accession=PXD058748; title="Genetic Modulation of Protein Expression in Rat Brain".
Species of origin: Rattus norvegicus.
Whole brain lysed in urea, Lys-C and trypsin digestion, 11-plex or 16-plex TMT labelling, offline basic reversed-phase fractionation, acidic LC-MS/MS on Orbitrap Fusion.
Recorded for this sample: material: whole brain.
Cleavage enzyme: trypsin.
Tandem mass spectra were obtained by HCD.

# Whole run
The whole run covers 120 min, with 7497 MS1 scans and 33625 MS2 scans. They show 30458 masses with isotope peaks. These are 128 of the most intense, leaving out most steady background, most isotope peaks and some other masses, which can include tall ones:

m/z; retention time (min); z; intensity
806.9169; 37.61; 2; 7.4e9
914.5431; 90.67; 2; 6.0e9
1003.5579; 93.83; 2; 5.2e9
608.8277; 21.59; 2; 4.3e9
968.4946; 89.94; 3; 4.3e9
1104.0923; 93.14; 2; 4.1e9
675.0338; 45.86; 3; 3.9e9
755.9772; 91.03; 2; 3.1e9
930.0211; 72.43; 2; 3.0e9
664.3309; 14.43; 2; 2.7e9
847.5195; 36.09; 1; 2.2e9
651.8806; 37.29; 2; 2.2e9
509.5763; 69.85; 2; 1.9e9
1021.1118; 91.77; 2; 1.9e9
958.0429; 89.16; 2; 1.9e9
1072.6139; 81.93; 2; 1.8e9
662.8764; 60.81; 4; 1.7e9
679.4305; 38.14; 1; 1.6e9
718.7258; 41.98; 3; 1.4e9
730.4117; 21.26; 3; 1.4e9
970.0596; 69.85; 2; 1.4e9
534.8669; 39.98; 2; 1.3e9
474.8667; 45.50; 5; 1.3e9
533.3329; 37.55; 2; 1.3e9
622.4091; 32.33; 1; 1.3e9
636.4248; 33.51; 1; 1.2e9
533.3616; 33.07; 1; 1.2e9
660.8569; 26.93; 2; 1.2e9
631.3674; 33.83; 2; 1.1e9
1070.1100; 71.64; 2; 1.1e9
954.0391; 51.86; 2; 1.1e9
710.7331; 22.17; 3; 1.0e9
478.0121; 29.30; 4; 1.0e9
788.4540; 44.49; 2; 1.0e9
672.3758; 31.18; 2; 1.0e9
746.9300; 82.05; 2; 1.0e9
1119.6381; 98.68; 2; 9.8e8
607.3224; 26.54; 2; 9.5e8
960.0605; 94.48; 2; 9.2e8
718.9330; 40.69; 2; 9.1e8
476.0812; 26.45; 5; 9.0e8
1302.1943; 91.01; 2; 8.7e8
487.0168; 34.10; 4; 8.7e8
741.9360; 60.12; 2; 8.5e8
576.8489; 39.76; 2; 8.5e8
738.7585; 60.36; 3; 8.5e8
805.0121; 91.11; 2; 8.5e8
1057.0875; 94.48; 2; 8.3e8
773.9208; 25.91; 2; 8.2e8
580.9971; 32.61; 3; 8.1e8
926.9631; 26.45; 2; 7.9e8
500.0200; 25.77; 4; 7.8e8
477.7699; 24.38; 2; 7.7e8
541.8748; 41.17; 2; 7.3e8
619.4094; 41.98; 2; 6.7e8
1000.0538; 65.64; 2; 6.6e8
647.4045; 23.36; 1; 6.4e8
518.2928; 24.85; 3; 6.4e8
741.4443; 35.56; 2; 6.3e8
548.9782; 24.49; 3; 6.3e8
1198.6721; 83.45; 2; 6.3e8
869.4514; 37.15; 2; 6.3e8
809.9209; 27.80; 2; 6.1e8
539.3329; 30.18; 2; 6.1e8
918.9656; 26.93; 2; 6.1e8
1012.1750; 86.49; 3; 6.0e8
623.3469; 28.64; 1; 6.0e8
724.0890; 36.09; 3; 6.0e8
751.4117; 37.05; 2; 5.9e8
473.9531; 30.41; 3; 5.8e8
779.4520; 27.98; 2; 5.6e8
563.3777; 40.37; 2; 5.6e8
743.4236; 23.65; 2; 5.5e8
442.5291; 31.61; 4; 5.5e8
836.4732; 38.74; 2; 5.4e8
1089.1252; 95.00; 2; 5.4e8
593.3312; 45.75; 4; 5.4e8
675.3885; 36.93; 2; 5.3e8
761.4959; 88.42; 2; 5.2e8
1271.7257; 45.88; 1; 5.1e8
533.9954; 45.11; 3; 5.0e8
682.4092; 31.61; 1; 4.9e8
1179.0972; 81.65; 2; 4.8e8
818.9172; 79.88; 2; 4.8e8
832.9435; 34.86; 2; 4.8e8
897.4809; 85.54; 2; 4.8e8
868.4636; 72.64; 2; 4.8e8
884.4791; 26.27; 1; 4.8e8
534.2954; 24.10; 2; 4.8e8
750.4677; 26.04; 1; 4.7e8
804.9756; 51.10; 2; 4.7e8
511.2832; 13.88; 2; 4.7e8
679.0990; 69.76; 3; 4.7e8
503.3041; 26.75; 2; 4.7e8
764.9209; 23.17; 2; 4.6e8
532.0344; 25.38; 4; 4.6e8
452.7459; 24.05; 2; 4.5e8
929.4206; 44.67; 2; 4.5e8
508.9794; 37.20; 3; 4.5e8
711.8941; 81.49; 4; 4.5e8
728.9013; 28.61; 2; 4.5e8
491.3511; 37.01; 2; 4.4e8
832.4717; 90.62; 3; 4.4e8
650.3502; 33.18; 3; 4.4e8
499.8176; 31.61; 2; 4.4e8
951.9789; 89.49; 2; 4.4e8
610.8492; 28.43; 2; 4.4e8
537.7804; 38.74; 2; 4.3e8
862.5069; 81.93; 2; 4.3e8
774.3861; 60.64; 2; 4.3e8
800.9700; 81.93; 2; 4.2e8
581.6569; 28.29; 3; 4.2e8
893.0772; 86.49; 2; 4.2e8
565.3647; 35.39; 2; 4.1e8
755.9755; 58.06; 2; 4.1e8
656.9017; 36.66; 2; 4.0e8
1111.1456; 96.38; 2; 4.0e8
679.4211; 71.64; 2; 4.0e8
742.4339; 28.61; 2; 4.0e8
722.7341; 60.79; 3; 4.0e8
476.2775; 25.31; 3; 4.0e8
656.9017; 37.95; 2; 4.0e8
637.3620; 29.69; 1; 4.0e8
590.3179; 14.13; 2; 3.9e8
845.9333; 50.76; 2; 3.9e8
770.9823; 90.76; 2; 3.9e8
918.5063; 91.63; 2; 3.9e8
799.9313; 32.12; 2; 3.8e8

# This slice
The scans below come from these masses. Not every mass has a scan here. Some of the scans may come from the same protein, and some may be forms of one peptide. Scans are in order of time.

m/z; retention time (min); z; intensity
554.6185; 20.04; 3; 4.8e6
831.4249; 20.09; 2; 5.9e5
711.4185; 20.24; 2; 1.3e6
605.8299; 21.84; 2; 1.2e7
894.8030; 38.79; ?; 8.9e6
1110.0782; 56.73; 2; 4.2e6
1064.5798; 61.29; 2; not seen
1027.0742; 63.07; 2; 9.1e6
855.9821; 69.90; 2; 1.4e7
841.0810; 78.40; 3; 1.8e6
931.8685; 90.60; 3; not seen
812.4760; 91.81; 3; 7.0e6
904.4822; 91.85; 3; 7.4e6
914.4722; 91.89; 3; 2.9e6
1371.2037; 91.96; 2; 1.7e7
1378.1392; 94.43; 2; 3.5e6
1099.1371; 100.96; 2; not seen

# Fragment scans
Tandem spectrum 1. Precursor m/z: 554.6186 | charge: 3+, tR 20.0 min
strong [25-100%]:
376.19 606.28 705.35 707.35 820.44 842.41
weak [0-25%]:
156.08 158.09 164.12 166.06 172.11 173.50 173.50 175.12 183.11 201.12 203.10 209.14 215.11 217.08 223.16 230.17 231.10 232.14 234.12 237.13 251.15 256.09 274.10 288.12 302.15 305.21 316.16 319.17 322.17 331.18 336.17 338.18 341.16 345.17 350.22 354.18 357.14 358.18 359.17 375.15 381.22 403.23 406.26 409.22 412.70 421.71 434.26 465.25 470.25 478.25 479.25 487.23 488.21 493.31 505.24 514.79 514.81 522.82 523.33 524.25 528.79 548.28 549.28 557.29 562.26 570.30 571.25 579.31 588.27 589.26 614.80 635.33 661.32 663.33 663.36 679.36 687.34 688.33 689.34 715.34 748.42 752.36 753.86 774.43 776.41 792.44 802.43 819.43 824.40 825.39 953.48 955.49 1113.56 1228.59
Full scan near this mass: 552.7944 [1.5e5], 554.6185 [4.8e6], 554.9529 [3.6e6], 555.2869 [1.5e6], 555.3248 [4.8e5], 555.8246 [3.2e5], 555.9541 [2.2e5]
Best candidate: [+304.2071]-EDGGLDGAGTPRGR (90%)
Annotation: 175.12 (y1 +R), 232.14 (y2 +G), 528.79 (y11^2), 557.29 (y12^2 +G), 614.80 (y13^2 +D), 434.26 (b1 +[+304.2071]-E), 549.28 (b2 +D), 663.33 (b4 +GG), 776.41 (b5 +L), 158.09 (y1-NH3), 215.11 (y2-NH3), 548.28 (y12-H2O^2), 707.35 (b12-NH3^2), 406.26 (a1), 635.33 (a4), 748.42 (a5), 305.21 (cleaved tag)

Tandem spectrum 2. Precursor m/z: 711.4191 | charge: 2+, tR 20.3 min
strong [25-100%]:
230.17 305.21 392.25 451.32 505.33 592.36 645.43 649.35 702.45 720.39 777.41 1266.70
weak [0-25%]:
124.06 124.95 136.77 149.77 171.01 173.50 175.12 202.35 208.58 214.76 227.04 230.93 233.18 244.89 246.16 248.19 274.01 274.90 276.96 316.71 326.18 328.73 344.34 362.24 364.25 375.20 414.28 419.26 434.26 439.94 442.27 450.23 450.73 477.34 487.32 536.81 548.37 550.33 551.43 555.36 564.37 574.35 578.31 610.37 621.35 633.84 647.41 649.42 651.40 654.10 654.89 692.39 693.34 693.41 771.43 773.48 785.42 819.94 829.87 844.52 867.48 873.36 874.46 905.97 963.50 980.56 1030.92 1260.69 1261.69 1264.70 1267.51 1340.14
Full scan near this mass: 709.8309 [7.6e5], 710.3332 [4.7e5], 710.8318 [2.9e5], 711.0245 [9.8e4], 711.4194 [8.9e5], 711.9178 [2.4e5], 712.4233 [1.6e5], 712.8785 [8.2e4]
Best candidate: [+304.2071]-GSEAAGPPK[+304.2071] (90%)
Annotation: 451.32 (y1 +K[+304.2071]), 548.37 (y2 +P), 645.43 (y3 +P), 702.45 (y4 +G), 773.48 (y5 +A), 844.52 (y6 +A), 362.24 (b1 +[+304.2071]-G), 578.31 (b3 +SE), 649.35 (b4 +A), 720.39 (b5 +A), 777.41 (b6 +G), 874.46 (b7 +P), 621.35 (a4), 692.39 (a5), 305.21 (cleaved tag)

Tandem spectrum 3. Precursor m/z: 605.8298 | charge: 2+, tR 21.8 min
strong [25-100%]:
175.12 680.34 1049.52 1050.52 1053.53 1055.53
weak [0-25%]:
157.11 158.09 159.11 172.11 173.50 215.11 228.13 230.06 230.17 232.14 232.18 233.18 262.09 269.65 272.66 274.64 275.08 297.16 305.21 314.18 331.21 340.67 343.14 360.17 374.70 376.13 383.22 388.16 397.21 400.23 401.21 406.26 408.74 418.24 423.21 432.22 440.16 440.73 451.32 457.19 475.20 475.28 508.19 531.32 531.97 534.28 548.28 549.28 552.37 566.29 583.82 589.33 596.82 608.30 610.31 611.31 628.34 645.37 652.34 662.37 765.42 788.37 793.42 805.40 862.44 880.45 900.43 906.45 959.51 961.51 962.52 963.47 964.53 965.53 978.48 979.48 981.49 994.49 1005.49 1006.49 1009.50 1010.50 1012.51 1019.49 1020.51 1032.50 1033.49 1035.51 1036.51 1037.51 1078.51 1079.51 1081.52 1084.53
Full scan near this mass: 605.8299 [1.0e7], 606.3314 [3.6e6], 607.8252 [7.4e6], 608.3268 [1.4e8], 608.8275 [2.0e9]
Best candidate: [+304.2071]-TC[+57.0215]NISVGR (99%)
Annotation: 175.12 (y1 +R), 232.14 (y2 +G), 331.21 (y3 +V), 418.24 (y4 +S), 531.32 (y5 +I), 645.37 (y6 +N), 805.40 (y7 +C[+57.0215]), 406.26 (b1 +[+304.2071]-T), 566.29 (b2 +C[+57.0215]), 680.34 (b3 +N), 793.42 (b4 +I), 880.45 (b5 +S), 157.11 (y1-H2O), 158.09 (y1-NH3), 215.11 (y2-NH3), 314.18 (y3-NH3), 400.23 (y4-H2O), 401.21 (y4-NH3), 628.34 (y6-NH3), 788.37 (y7-NH3), 548.28 (b2-H2O), 862.44 (b5-H2O), 961.51 (b6-H2O), 652.34 (a3), 765.42 (a4), 596.82 (precursor-H2O^2), 388.16 (int C[+57.0215]NI), 475.20 (int C[+57.0215]NIS), 305.21 (cleaved tag), 962.52 (b6-H2O+i)

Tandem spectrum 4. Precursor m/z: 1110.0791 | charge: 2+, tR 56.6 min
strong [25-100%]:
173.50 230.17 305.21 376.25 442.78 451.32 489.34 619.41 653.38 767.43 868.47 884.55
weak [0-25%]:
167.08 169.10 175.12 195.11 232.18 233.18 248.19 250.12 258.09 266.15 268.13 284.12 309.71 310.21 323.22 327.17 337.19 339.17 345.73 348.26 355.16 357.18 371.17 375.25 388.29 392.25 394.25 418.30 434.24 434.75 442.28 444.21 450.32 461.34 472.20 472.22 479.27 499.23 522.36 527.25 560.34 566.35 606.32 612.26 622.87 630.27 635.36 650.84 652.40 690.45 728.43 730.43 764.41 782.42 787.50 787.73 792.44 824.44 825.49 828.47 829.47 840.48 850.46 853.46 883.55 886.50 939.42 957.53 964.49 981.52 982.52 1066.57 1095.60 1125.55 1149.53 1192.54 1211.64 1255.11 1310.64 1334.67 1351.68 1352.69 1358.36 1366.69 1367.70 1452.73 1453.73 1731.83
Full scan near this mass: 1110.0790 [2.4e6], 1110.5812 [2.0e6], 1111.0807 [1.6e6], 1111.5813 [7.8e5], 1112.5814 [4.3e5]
Best candidate: [+304.2071]-AIYDTPC[+57.0215]IQAESDK[+304.2071] (99%)
Annotation: 451.32 (y1 +K[+304.2071]), 566.35 (y2 +D), 653.38 (y3 +S), 782.42 (y4 +E), 853.46 (y5 +A), 981.52 (y6 +Q), 1351.68 (y9 +PC[+57.0215]I), 1452.73 (y10 +T), 376.25 (b1 +[+304.2071]-A), 489.34 (b2 +I), 652.40 (b3 +Y), 767.43 (b4 +D), 868.47 (b5 +T), 1125.55 (b7 +PC[+57.0215]), 1366.69 (b9 +IQ), 635.36 (y3-H2O), 764.41 (y4-H2O), 964.49 (y6-NH3), 850.46 (b5-H2O), 348.26 (a1), 461.34 (a2), 840.48 (a5), 258.09 (int PC[+57.0215]), 371.17 (int PC[+57.0215]I), 472.22 (int TPC[+57.0215]I), 499.23 (int PC[+57.0215]IQ), 305.21 (cleaved tag), 982.52 (y6+i), 1367.70 (b9+i)

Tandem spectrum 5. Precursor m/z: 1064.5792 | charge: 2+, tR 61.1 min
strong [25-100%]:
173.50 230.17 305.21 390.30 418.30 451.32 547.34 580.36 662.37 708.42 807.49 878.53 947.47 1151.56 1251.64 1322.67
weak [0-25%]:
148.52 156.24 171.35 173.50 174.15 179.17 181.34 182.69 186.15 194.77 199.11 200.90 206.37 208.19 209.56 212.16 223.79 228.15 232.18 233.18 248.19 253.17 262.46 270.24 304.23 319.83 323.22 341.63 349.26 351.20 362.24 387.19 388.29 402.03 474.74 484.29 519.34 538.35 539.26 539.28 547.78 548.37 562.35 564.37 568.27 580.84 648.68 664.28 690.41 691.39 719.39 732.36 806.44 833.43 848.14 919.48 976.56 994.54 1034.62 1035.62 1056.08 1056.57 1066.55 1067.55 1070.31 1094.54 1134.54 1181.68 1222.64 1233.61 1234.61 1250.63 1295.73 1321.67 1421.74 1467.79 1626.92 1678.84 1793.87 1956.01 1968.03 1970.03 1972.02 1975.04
Best candidate: [+304.2071]-IEDGNNFGVAVQEK[+304.2071] (99%)
Annotation: 451.32 (y1 +K[+304.2071]), 580.36 (y2 +E), 708.42 (y3 +Q), 807.49 (y4 +V), 878.53 (y5 +A), 1034.62 (y7 +GV), 1181.68 (y8 +F), 1295.73 (y9 +N), 418.30 (b1 +[+304.2071]-I), 547.34 (b2 +E), 662.37 (b3 +D), 719.39 (b4 +G), 833.43 (b5 +N), 947.47 (b6 +N), 1094.54 (b7 +F), 1151.56 (b8 +G), 1250.63 (b9 +V), 1321.67 (b10 +A), 562.35 (y2-H2O), 690.41 (y3-H2O), 691.39 (y3-NH3), 1134.54 (b8-NH3), 1233.61 (b9-NH3), 390.30 (a1), 519.34 (a2), 919.48 (a6), 1066.55 (a7), 1222.64 (a9), 305.21 (cleaved tag), 1035.62 (y7+i), 1234.61 (b9-NH3+i)

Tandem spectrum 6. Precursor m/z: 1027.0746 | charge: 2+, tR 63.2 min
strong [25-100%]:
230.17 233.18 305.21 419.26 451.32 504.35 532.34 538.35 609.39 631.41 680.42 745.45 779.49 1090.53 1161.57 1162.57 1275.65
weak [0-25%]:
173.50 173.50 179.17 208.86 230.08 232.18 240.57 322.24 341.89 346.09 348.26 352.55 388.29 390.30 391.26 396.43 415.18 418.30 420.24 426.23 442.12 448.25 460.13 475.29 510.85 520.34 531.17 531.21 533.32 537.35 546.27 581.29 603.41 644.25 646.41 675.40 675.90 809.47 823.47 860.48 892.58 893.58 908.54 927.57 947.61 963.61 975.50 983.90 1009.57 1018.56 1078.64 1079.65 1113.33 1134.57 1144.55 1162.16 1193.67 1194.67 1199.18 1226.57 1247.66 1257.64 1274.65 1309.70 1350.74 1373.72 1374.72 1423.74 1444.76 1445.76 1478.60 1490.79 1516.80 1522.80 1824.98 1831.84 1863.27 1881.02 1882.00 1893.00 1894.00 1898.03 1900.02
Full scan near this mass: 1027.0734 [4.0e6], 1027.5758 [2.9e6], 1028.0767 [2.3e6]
Best candidate: [+304.2071]-NLVNDDDAIVAASK[+304.2071] (99%)
Annotation: 451.32 (y1 +K[+304.2071]), 538.35 (y2 +S), 609.39 (y3 +A), 680.42 (y4 +A), 779.49 (y5 +V), 892.58 (y6 +I), 963.61 (y7 +A), 1078.64 (y8 +D), 1193.67 (y9 +D), 419.26 (b1 +[+304.2071]-N), 532.34 (b2 +L), 631.41 (b3 +V), 745.45 (b4 +N), 860.48 (b5 +D), 975.50 (b6 +D), 1090.53 (b7 +D), 1161.57 (b8 +A), 1274.65 (b9 +I), 1373.72 (b10 +V), 1444.76 (b11 +A), 520.34 (y2-H2O), 1144.55 (b8-NH3), 391.26 (a1), 504.35 (a2), 603.41 (a3), 1018.56 (precursor-NH3^2), 230.08 (int ND), 346.09 (int DDD), 415.18 (int DDAI), 460.13 (int NDDD), 305.21 (cleaved tag), 893.58 (y6+i), 1079.65 (y8+i), 1162.57 (b8+i), 1194.67 (y9+i)

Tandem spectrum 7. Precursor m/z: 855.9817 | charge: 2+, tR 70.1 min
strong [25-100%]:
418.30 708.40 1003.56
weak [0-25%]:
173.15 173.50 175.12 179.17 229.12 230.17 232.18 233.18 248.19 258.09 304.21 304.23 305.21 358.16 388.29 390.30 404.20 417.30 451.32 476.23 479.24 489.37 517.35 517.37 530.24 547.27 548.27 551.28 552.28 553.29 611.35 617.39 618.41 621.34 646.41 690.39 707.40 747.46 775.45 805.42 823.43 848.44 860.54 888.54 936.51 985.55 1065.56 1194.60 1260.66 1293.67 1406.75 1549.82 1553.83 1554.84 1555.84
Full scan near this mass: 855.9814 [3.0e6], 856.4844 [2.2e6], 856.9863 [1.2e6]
Best candidate: [+304.2071]-IVEELDPC[+57.0215]K[+304.2071] (99%)
Annotation: 451.32 (y1 +K[+304.2071]), 611.35 (y2 +C[+57.0215]), 708.40 (y3 +P), 823.43 (y4 +D), 936.51 (y5 +L), 1065.56 (y6 +E), 1194.60 (y7 +E), 1293.67 (y8 +V), 418.30 (b1 +[+304.2071]-I), 517.37 (b2 +V), 646.41 (b3 +E), 775.45 (b4 +E), 888.54 (b5 +L), 1003.56 (b6 +D), 1260.66 (b8 +PC[+57.0215]), 690.39 (y3-H2O), 805.42 (y4-H2O), 985.55 (b6-H2O), 390.30 (a1), 489.37 (a2), 618.41 (a3), 747.46 (a4), 860.54 (a5), 229.12 (int VE), 258.09 (int PC[+57.0215]), 358.16 (int VEE), 305.21 (cleaved tag)

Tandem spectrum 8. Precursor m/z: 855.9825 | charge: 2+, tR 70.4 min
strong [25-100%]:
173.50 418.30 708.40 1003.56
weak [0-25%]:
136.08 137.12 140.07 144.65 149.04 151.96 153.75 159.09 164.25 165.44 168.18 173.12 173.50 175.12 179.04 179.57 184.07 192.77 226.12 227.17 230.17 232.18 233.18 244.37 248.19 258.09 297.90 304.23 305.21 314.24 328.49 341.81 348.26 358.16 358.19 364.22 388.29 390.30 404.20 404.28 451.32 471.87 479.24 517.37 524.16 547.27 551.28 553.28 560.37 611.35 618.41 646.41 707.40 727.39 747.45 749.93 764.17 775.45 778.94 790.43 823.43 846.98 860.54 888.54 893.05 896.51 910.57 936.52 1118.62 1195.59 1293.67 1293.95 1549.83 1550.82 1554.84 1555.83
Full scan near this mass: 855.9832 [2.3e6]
Same precursor as scan 7 and at about the same time. Shared peaks include scan 7's b5, b6, y1, y2, y3, y4, y5 and y8.
Best candidate: [+304.2071]-IVEELDPC[+57.0215]K[+304.2071] (99%)
Annotation: 451.32 (y1 +K[+304.2071]), 611.35 (y2 +C[+57.0215]), 708.40 (y3 +P), 823.43 (y4 +D), 936.52 (y5 +L), 1293.67 (y8 +VEE), 418.30 (b1 +[+304.2071]-I), 517.37 (b2 +V), 646.41 (b3 +E), 775.45 (b4 +E), 888.54 (b5 +L), 1003.56 (b6 +D), 390.30 (a1), 618.41 (a3), 747.45 (a4), 860.54 (a5), 846.98 (precursor-H2O^2), 258.09 (int PC[+57.0215]), 358.16 (int VEE), 305.21 (cleaved tag)

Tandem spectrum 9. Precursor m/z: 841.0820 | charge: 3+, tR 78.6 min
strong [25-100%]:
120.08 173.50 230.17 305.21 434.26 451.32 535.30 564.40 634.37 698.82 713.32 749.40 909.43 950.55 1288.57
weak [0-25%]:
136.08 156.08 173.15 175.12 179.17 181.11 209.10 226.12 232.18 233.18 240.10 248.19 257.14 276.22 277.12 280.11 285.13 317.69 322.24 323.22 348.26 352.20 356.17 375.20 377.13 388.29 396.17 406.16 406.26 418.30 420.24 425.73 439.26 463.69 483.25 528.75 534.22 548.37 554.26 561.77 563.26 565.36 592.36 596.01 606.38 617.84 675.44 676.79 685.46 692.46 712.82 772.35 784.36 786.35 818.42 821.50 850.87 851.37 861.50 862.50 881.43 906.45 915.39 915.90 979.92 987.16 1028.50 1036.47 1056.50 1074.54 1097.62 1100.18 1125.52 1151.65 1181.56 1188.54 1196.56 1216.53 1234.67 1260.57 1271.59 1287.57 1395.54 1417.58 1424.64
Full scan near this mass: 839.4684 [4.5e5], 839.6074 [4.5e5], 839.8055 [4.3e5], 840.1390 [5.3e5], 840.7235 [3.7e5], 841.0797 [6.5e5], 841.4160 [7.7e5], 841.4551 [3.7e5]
Best candidate: [+304.2071]-ETVDC[+57.0215]FC[+57.0215]AHFEEQLK[+304.2071] (99%)
Annotation: 451.32 (y1 +K[+304.2071]), 564.40 (y2 +L), 692.46 (y3 +Q), 821.50 (y4 +E), 950.55 (y5 +E), 1097.62 (y6 +F), 1234.67 (y7 +H), 617.84 (y7^2), 434.26 (b1 +[+304.2071]-E), 535.30 (b2 +T), 634.37 (b3 +V), 749.40 (b4 +D), 909.43 (b5 +C[+57.0215]), 1056.50 (b6 +F), 1216.53 (b7 +C[+57.0215]), 1287.57 (b8 +A), 1424.64 (b9 +H), 712.82 (b9^2), 786.35 (b10^2 +F), 850.87 (b11^2 +E), 915.39 (b12^2 +E), 675.44 (y3-NH3), 406.26 (a1), 606.38 (a3), 881.43 (a5), 1028.50 (a6), 1188.54 (a7), 181.11 (int AH-CO), 209.10 (int AH), 257.14 (int HF-CO), 277.12 (int FE), 285.13 (int HF), 356.17 (int AHF), 406.16 (int FEE), 534.22 (int FEEQ), 120.08 (immonium F), 305.21 (cleaved tag), 713.32 (b9^2+i), 915.90 (b12^2+i), 1288.57 (b8+i)

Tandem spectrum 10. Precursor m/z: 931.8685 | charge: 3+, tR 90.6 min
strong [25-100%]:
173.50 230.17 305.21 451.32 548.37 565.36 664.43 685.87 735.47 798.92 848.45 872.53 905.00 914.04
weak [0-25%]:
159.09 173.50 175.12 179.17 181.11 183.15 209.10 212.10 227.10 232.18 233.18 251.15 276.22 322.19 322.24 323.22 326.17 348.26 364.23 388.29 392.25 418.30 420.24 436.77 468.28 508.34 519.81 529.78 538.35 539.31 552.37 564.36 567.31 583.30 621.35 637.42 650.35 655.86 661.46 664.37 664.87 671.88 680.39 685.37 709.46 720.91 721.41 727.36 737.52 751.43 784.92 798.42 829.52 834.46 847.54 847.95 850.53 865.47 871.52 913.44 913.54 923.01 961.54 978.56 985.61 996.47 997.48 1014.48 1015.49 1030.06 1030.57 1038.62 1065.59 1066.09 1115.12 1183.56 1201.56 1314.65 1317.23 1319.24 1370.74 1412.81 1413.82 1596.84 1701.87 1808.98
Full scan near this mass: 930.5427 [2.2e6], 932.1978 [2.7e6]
Best candidate: [+304.2071]-K[+304.2071]WDTC[+57.0215]APEVILHAVGGK[+304.2071] (99%)
Annotation: 451.32 (y1 +K[+304.2071]), 508.34 (y2 +G), 565.36 (y3 +G), 664.43 (y4 +V), 735.47 (y5 +A), 872.53 (y6 +H), 436.77 (y6^2), 985.61 (y7 +L), 737.52 (b1 +[+304.2071]-K[+304.2071]), 1038.62 (b3 +WD), 519.81 (b3^2), 650.35 (b5^2 +TC[+57.0215]), 1370.74 (b6 +A), 685.87 (b6^2), 1596.84 (b8 +PE), 798.92 (b8^2), 848.45 (b9^2 +V), 1808.98 (b10 +I), 905.00 (b10^2), 961.54 (b11^2 +L), 1030.06 (b12^2 +H), 1065.59 (b13^2 +A), 1115.12 (b14^2 +V), 181.11 (int HA-CO), 209.10 (int HA), 227.10 (int PE), 251.15 (int LH), 322.19 (int LHA), 326.17 (int PEV), 364.23 (int ILH), 159.09 (immonium W), 305.21 (cleaved tag), 1030.57 (b12^2+i), 1066.09 (b13^2+i)

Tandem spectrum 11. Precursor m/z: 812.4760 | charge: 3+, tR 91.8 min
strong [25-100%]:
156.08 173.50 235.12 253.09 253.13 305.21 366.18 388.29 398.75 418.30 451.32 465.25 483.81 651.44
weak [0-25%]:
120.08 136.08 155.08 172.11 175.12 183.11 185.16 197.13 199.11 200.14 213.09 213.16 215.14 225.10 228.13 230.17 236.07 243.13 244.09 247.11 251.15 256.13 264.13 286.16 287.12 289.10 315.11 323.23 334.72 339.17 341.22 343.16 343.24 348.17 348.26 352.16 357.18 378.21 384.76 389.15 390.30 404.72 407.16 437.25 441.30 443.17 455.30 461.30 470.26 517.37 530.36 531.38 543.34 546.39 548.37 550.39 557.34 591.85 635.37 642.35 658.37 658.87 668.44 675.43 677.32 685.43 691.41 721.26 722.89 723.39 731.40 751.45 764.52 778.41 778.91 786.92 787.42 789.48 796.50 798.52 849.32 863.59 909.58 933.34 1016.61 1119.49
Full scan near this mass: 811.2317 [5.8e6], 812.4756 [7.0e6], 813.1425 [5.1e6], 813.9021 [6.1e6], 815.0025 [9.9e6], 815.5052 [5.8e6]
Best candidate: [+304.2071]-LLHQLGFSDEQVLTVK[+304.2071] (99%)
Annotation: 451.32 (y1 +K[+304.2071]), 550.39 (y2 +V), 651.44 (y3 +T), 764.52 (y4 +L), 863.59 (y5 +V), 418.30 (b1 +[+304.2071]-L), 531.38 (b2 +L), 668.44 (b3 +H), 334.72 (b3^2), 796.50 (b4 +Q), 398.75 (b4^2), 909.58 (b5 +L), 455.30 (b5^2), 483.81 (b6^2 +G), 557.34 (b7^2 +F), 658.37 (b9^2 +SD), 722.89 (b10^2 +E), 786.92 (b11^2 +Q), 591.85 (b8-H2O^2), 778.41 (b11-NH3^2), 390.30 (a1), 339.17 (int EQV-H2O), 341.22 (int QVL), 357.18 (int EQV), 407.16 (int GFSD), 470.26 (int EQVL), 120.08 (immonium F), 305.21 (cleaved tag), 658.87 (b9^2+i), 723.39 (b10^2+i), 778.91 (b11-NH3^2+i), 787.42 (b11^2+i)

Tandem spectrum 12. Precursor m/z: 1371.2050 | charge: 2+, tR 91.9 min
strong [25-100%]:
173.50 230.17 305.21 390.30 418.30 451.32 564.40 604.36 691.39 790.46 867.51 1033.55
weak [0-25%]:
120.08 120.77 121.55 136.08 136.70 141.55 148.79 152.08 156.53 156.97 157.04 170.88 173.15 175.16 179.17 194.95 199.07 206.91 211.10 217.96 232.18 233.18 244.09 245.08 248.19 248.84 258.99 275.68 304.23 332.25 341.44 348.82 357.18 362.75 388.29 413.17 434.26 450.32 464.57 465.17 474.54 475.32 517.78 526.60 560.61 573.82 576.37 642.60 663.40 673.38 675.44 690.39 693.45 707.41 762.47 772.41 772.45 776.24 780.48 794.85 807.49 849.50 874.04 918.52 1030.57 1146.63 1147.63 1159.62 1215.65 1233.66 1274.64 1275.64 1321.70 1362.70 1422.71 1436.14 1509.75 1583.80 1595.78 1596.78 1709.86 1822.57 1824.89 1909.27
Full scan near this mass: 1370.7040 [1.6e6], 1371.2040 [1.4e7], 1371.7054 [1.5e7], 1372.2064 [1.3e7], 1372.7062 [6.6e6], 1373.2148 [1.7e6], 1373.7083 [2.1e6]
Best candidate: [+304.2071]-LGESVQDLSSFDEYSSELK[+304.2071] (99%)
Annotation: 451.32 (y1 +K[+304.2071]), 564.40 (y2 +L), 693.45 (y3 +E), 780.48 (y4 +S), 867.51 (y5 +S), 1030.57 (y6 +Y), 1159.62 (y7 +E), 1274.64 (y8 +D), 1595.78 (y11 +SSF), 418.30 (b1 +[+304.2071]-L), 475.32 (b2 +G), 604.36 (b3 +E), 691.39 (b4 +S), 790.46 (b5 +V), 918.52 (b6 +Q), 1033.55 (b7 +D), 1146.63 (b8 +L), 1233.66 (b9 +S), 675.44 (y3-H2O), 762.47 (y4-H2O), 849.50 (y5-H2O), 673.38 (b4-H2O), 772.45 (b5-H2O), 1215.65 (b9-H2O), 390.30 (a1), 576.37 (a3), 663.40 (a4), 1362.70 (precursor-NH3^2), 244.09 (int QD), 245.08 (int DE), 357.18 (int QDL), 120.08 (immonium F), 136.08 (immonium Y), 305.21 (cleaved tag), 1147.63 (b8+i), 1275.64 (y8+i), 1596.78 (y11+i)

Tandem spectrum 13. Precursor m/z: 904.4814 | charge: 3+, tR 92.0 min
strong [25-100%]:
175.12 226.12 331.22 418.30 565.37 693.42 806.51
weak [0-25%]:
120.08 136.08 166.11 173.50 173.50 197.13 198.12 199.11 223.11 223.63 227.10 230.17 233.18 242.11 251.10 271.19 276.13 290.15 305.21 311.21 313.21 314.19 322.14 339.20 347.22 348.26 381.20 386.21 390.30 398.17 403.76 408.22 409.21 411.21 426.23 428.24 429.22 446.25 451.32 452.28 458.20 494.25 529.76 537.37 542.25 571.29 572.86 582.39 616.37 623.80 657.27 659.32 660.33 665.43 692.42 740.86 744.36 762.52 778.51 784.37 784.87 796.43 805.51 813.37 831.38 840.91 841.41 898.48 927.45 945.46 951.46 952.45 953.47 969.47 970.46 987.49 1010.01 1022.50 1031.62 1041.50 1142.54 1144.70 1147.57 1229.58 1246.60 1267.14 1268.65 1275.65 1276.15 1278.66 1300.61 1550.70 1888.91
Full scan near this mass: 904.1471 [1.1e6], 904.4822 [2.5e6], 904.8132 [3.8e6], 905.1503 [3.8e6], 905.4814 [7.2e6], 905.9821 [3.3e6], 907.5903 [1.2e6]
Best candidate: [+304.2071]-LFQIPQISYASTAPELSDDRR (99%)
Annotation: 175.12 (y1 +R), 331.22 (y2 +R), 166.11 (y2^2), 446.25 (y3 +D), 223.63 (y3^2), 381.20 (y6^2 +LSD), 987.49 (y8 +PE), 494.25 (y8^2), 529.76 (y9^2 +A), 1246.60 (y11 +ST), 623.80 (y11^2), 659.32 (y12^2 +A), 740.86 (y13^2 +Y), 784.37 (y14^2 +S), 840.91 (y15^2 +I), 953.47 (y17^2 +PQ), 1010.01 (y18^2 +I), 1147.57 (y20^2 +FQ), 418.30 (b1 +[+304.2071]-L), 565.37 (b2 +F), 693.42 (b3 +Q), 806.51 (b4 +I), 1031.62 (b6 +PQ), 1144.70 (b7 +I), 313.21 (y2-H2O), 314.19 (y2-NH3), 428.24 (y3-H2O), 429.22 (y3-NH3), 744.36 (y6-NH3), 969.47 (y8-H2O), 970.46 (y8-NH3), 1041.50 (y9-NH3), 1142.54 (y10-NH3), 571.29 (y10-H2O^2), 1229.58 (y11-NH3), 1300.61 (y12-NH3), 1550.70 (y14-NH3), 1888.91 (y17-NH3), 390.30 (a1), 537.37 (a2), 665.43 (a3), 778.51 (a4), 898.48 (precursor-H2O^3), 198.12 (int PQ-CO), 199.11 (int PE-CO), 223.11 (int SY-CO), 226.12 (int PQ), 227.10 (int PE), 251.10 (int SY), 276.13 (int FQ), 322.14 (int SYA), 339.20 (int QIP), 426.23 (int PQIS), 452.28 (int IPQI), 542.25 (int PELSD), 657.27 (int PELSDD), 660.33 (int PQISYA), 120.08 (immonium F), 136.08 (immonium Y), 305.21 (cleaved tag), 784.87 (y14^2+i), 841.41 (y15^2+i)

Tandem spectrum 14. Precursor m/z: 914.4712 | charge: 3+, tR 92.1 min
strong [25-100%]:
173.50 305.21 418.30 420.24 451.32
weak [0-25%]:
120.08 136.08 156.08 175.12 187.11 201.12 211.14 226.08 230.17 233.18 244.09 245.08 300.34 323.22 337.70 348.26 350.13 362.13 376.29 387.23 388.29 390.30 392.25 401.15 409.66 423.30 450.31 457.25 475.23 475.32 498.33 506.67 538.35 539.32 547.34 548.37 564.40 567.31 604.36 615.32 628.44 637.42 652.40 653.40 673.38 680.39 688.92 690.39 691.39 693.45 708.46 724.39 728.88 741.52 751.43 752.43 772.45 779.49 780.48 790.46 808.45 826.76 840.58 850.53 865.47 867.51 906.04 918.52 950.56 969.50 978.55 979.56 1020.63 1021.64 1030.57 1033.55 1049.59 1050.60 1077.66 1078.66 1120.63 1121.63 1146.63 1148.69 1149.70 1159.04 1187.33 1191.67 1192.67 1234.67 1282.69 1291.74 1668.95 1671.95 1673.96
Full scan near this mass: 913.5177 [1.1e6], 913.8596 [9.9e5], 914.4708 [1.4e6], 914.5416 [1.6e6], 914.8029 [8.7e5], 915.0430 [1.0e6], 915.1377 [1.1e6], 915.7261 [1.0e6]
Same neutral mass as scan 12, at another charge and at about the same time. Shared peaks include scan 12's b7, b8, y1, y2, y3, y4, y5 and y6.
Best candidate: [+304.2071]-LGESVQDLSSFDEYSSELK[+304.2071] (99%)
Annotation: 451.32 (y1 +K[+304.2071]), 564.40 (y2 +L), 693.45 (y3 +E), 780.48 (y4 +S), 867.51 (y5 +S), 1030.57 (y6 +Y), 418.30 (b1 +[+304.2071]-L), 475.32 (b2 +G), 604.36 (b3 +E), 691.39 (b4 +S), 790.46 (b5 +V), 918.52 (b6 +Q), 1033.55 (b7 +D), 1146.63 (b8 +L), 673.38 (b4-H2O), 772.45 (b5-H2O), 390.30 (a1), 350.13 (int SFD), 120.08 (immonium F), 136.08 (immonium Y), 305.21 (cleaved tag)
Likely also present: [+304.2071]-DFLAGGIAAAVSK[+304.2071] (2+, m/z 914.54): 538.35 (y2), 567.31 (b2), 637.42 (y3), 680.39 (b3), 708.46 (y4), 751.43 (b4), 779.49 (y5), 808.45 (b5), 850.53 (y6), 865.47 (b6), 978.55 (b7), 1049.59 (b8), 1077.66 (y9), 1120.63 (b9), 1148.69 (y10), 1191.67 (b10)

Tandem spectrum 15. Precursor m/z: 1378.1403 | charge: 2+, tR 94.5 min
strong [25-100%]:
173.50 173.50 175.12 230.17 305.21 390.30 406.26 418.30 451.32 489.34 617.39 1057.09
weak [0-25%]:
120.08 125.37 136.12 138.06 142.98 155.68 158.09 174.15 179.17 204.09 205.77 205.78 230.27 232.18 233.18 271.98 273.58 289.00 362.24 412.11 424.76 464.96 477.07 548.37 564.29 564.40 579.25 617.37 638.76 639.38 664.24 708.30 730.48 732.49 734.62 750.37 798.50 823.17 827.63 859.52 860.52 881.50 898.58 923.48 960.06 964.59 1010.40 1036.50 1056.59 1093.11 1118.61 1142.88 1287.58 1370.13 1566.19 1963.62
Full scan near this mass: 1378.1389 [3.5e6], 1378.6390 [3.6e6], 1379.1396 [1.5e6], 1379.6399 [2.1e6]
Best candidate: [+304.2071]-IAQLEEELEEEQGNMEAMSDR (90%)
Annotation: 175.12 (y1 +R), 579.25 (y5), 708.30 (y6 +E), 1010.40 (y9 +GNM), 418.30 (b1 +[+304.2071]-I), 489.34 (b2 +A), 617.39 (b3 +Q), 730.48 (b4 +L), 859.52 (b5 +E), 158.09 (y1-NH3), 390.30 (a1), 305.21 (cleaved tag), 860.52 (b5+i)

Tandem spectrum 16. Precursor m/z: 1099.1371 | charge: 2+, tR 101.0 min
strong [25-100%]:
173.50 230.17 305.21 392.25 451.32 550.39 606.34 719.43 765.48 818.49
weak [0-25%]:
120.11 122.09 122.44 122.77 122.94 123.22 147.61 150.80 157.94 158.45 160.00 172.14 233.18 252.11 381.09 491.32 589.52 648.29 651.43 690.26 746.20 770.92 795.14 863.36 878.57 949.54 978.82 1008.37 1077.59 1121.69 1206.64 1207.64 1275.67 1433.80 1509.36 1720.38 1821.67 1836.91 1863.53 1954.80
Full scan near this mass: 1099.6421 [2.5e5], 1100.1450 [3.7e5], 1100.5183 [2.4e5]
Best candidate: [+304.2071]-SVDLVMQELINTVK[+304.2071] (99%)
Annotation: 451.32 (y1 +K[+304.2071]), 550.39 (y2 +V), 651.43 (y3 +T), 765.48 (y4 +N), 878.57 (y5 +I), 392.25 (b1 +[+304.2071]-S), 491.32 (b2 +V), 606.34 (b3 +D), 719.43 (b4 +L), 818.49 (b5 +V), 949.54 (b6 +M), 1077.59 (b7 +Q), 1206.64 (b8 +E), 305.21 (cleaved tag), 1207.64 (b8+i)

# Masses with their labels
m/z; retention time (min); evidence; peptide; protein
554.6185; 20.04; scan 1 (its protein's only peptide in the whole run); [+304.2071]-EDGGLDGAGTPRGR; Ush1g (rests on one peptide)
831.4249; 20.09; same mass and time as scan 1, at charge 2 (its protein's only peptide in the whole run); [+304.2071]-EDGGLDGAGTPRGR; Ush1g (rests on one peptide)
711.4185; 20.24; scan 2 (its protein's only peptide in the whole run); [+304.2071]-GSEAAGPPK[+304.2071]; Surf6 (rests on one peptide)
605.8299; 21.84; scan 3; [+304.2071]-TC[+57.0215]NISVGR; Phyhipl (or a close relative)
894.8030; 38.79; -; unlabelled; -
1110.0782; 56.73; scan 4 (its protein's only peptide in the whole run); [+304.2071]-AIYDTPC[+57.0215]IQAESDK[+304.2071]; Psmd12 (rests on one peptide)
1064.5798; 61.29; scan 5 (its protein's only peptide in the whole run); [+304.2071]-IEDGNNFGVAVQEK[+304.2071]; Psme1-ps1 (rests on one peptide)
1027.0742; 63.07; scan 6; [+304.2071]-NLVNDDDAIVAASK[+304.2071]; Ube3a
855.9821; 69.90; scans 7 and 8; [+304.2071]-IVEELDPC[+57.0215]K[+304.2071]; Sypl1
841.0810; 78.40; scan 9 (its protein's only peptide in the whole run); [+304.2071]-ETVDC[+57.0215]FC[+57.0215]AHFEEQLK[+304.2071]; Inpp5f (rests on one peptide)
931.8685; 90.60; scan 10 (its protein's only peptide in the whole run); [+304.2071]-K[+304.2071]WDTC[+57.0215]APEVILHAVGGK[+304.2071]; Bpnt1 (rests on one peptide)
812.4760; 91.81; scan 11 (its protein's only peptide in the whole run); [+304.2071]-LLHQLGFSDEQVLTVK[+304.2071]; Usp24 (rests on one peptide)
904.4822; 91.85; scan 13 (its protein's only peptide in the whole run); [+304.2071]-LFQIPQISYASTAPELSDDRR; Grm7 (rests on one peptide)
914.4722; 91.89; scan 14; [+304.2071]-LGESVQDLSSFDEYSSELK[+304.2071]; Atp6v1h
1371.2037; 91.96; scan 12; [+304.2071]-LGESVQDLSSFDEYSSELK[+304.2071]; Atp6v1h
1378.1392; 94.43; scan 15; [+304.2071]-IAQLEEELEEEQGNMEAMSDR; Myh11
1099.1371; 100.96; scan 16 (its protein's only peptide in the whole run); [+304.2071]-SVDLVMQELINTVK[+304.2071]; Dnm3 (rests on one peptide)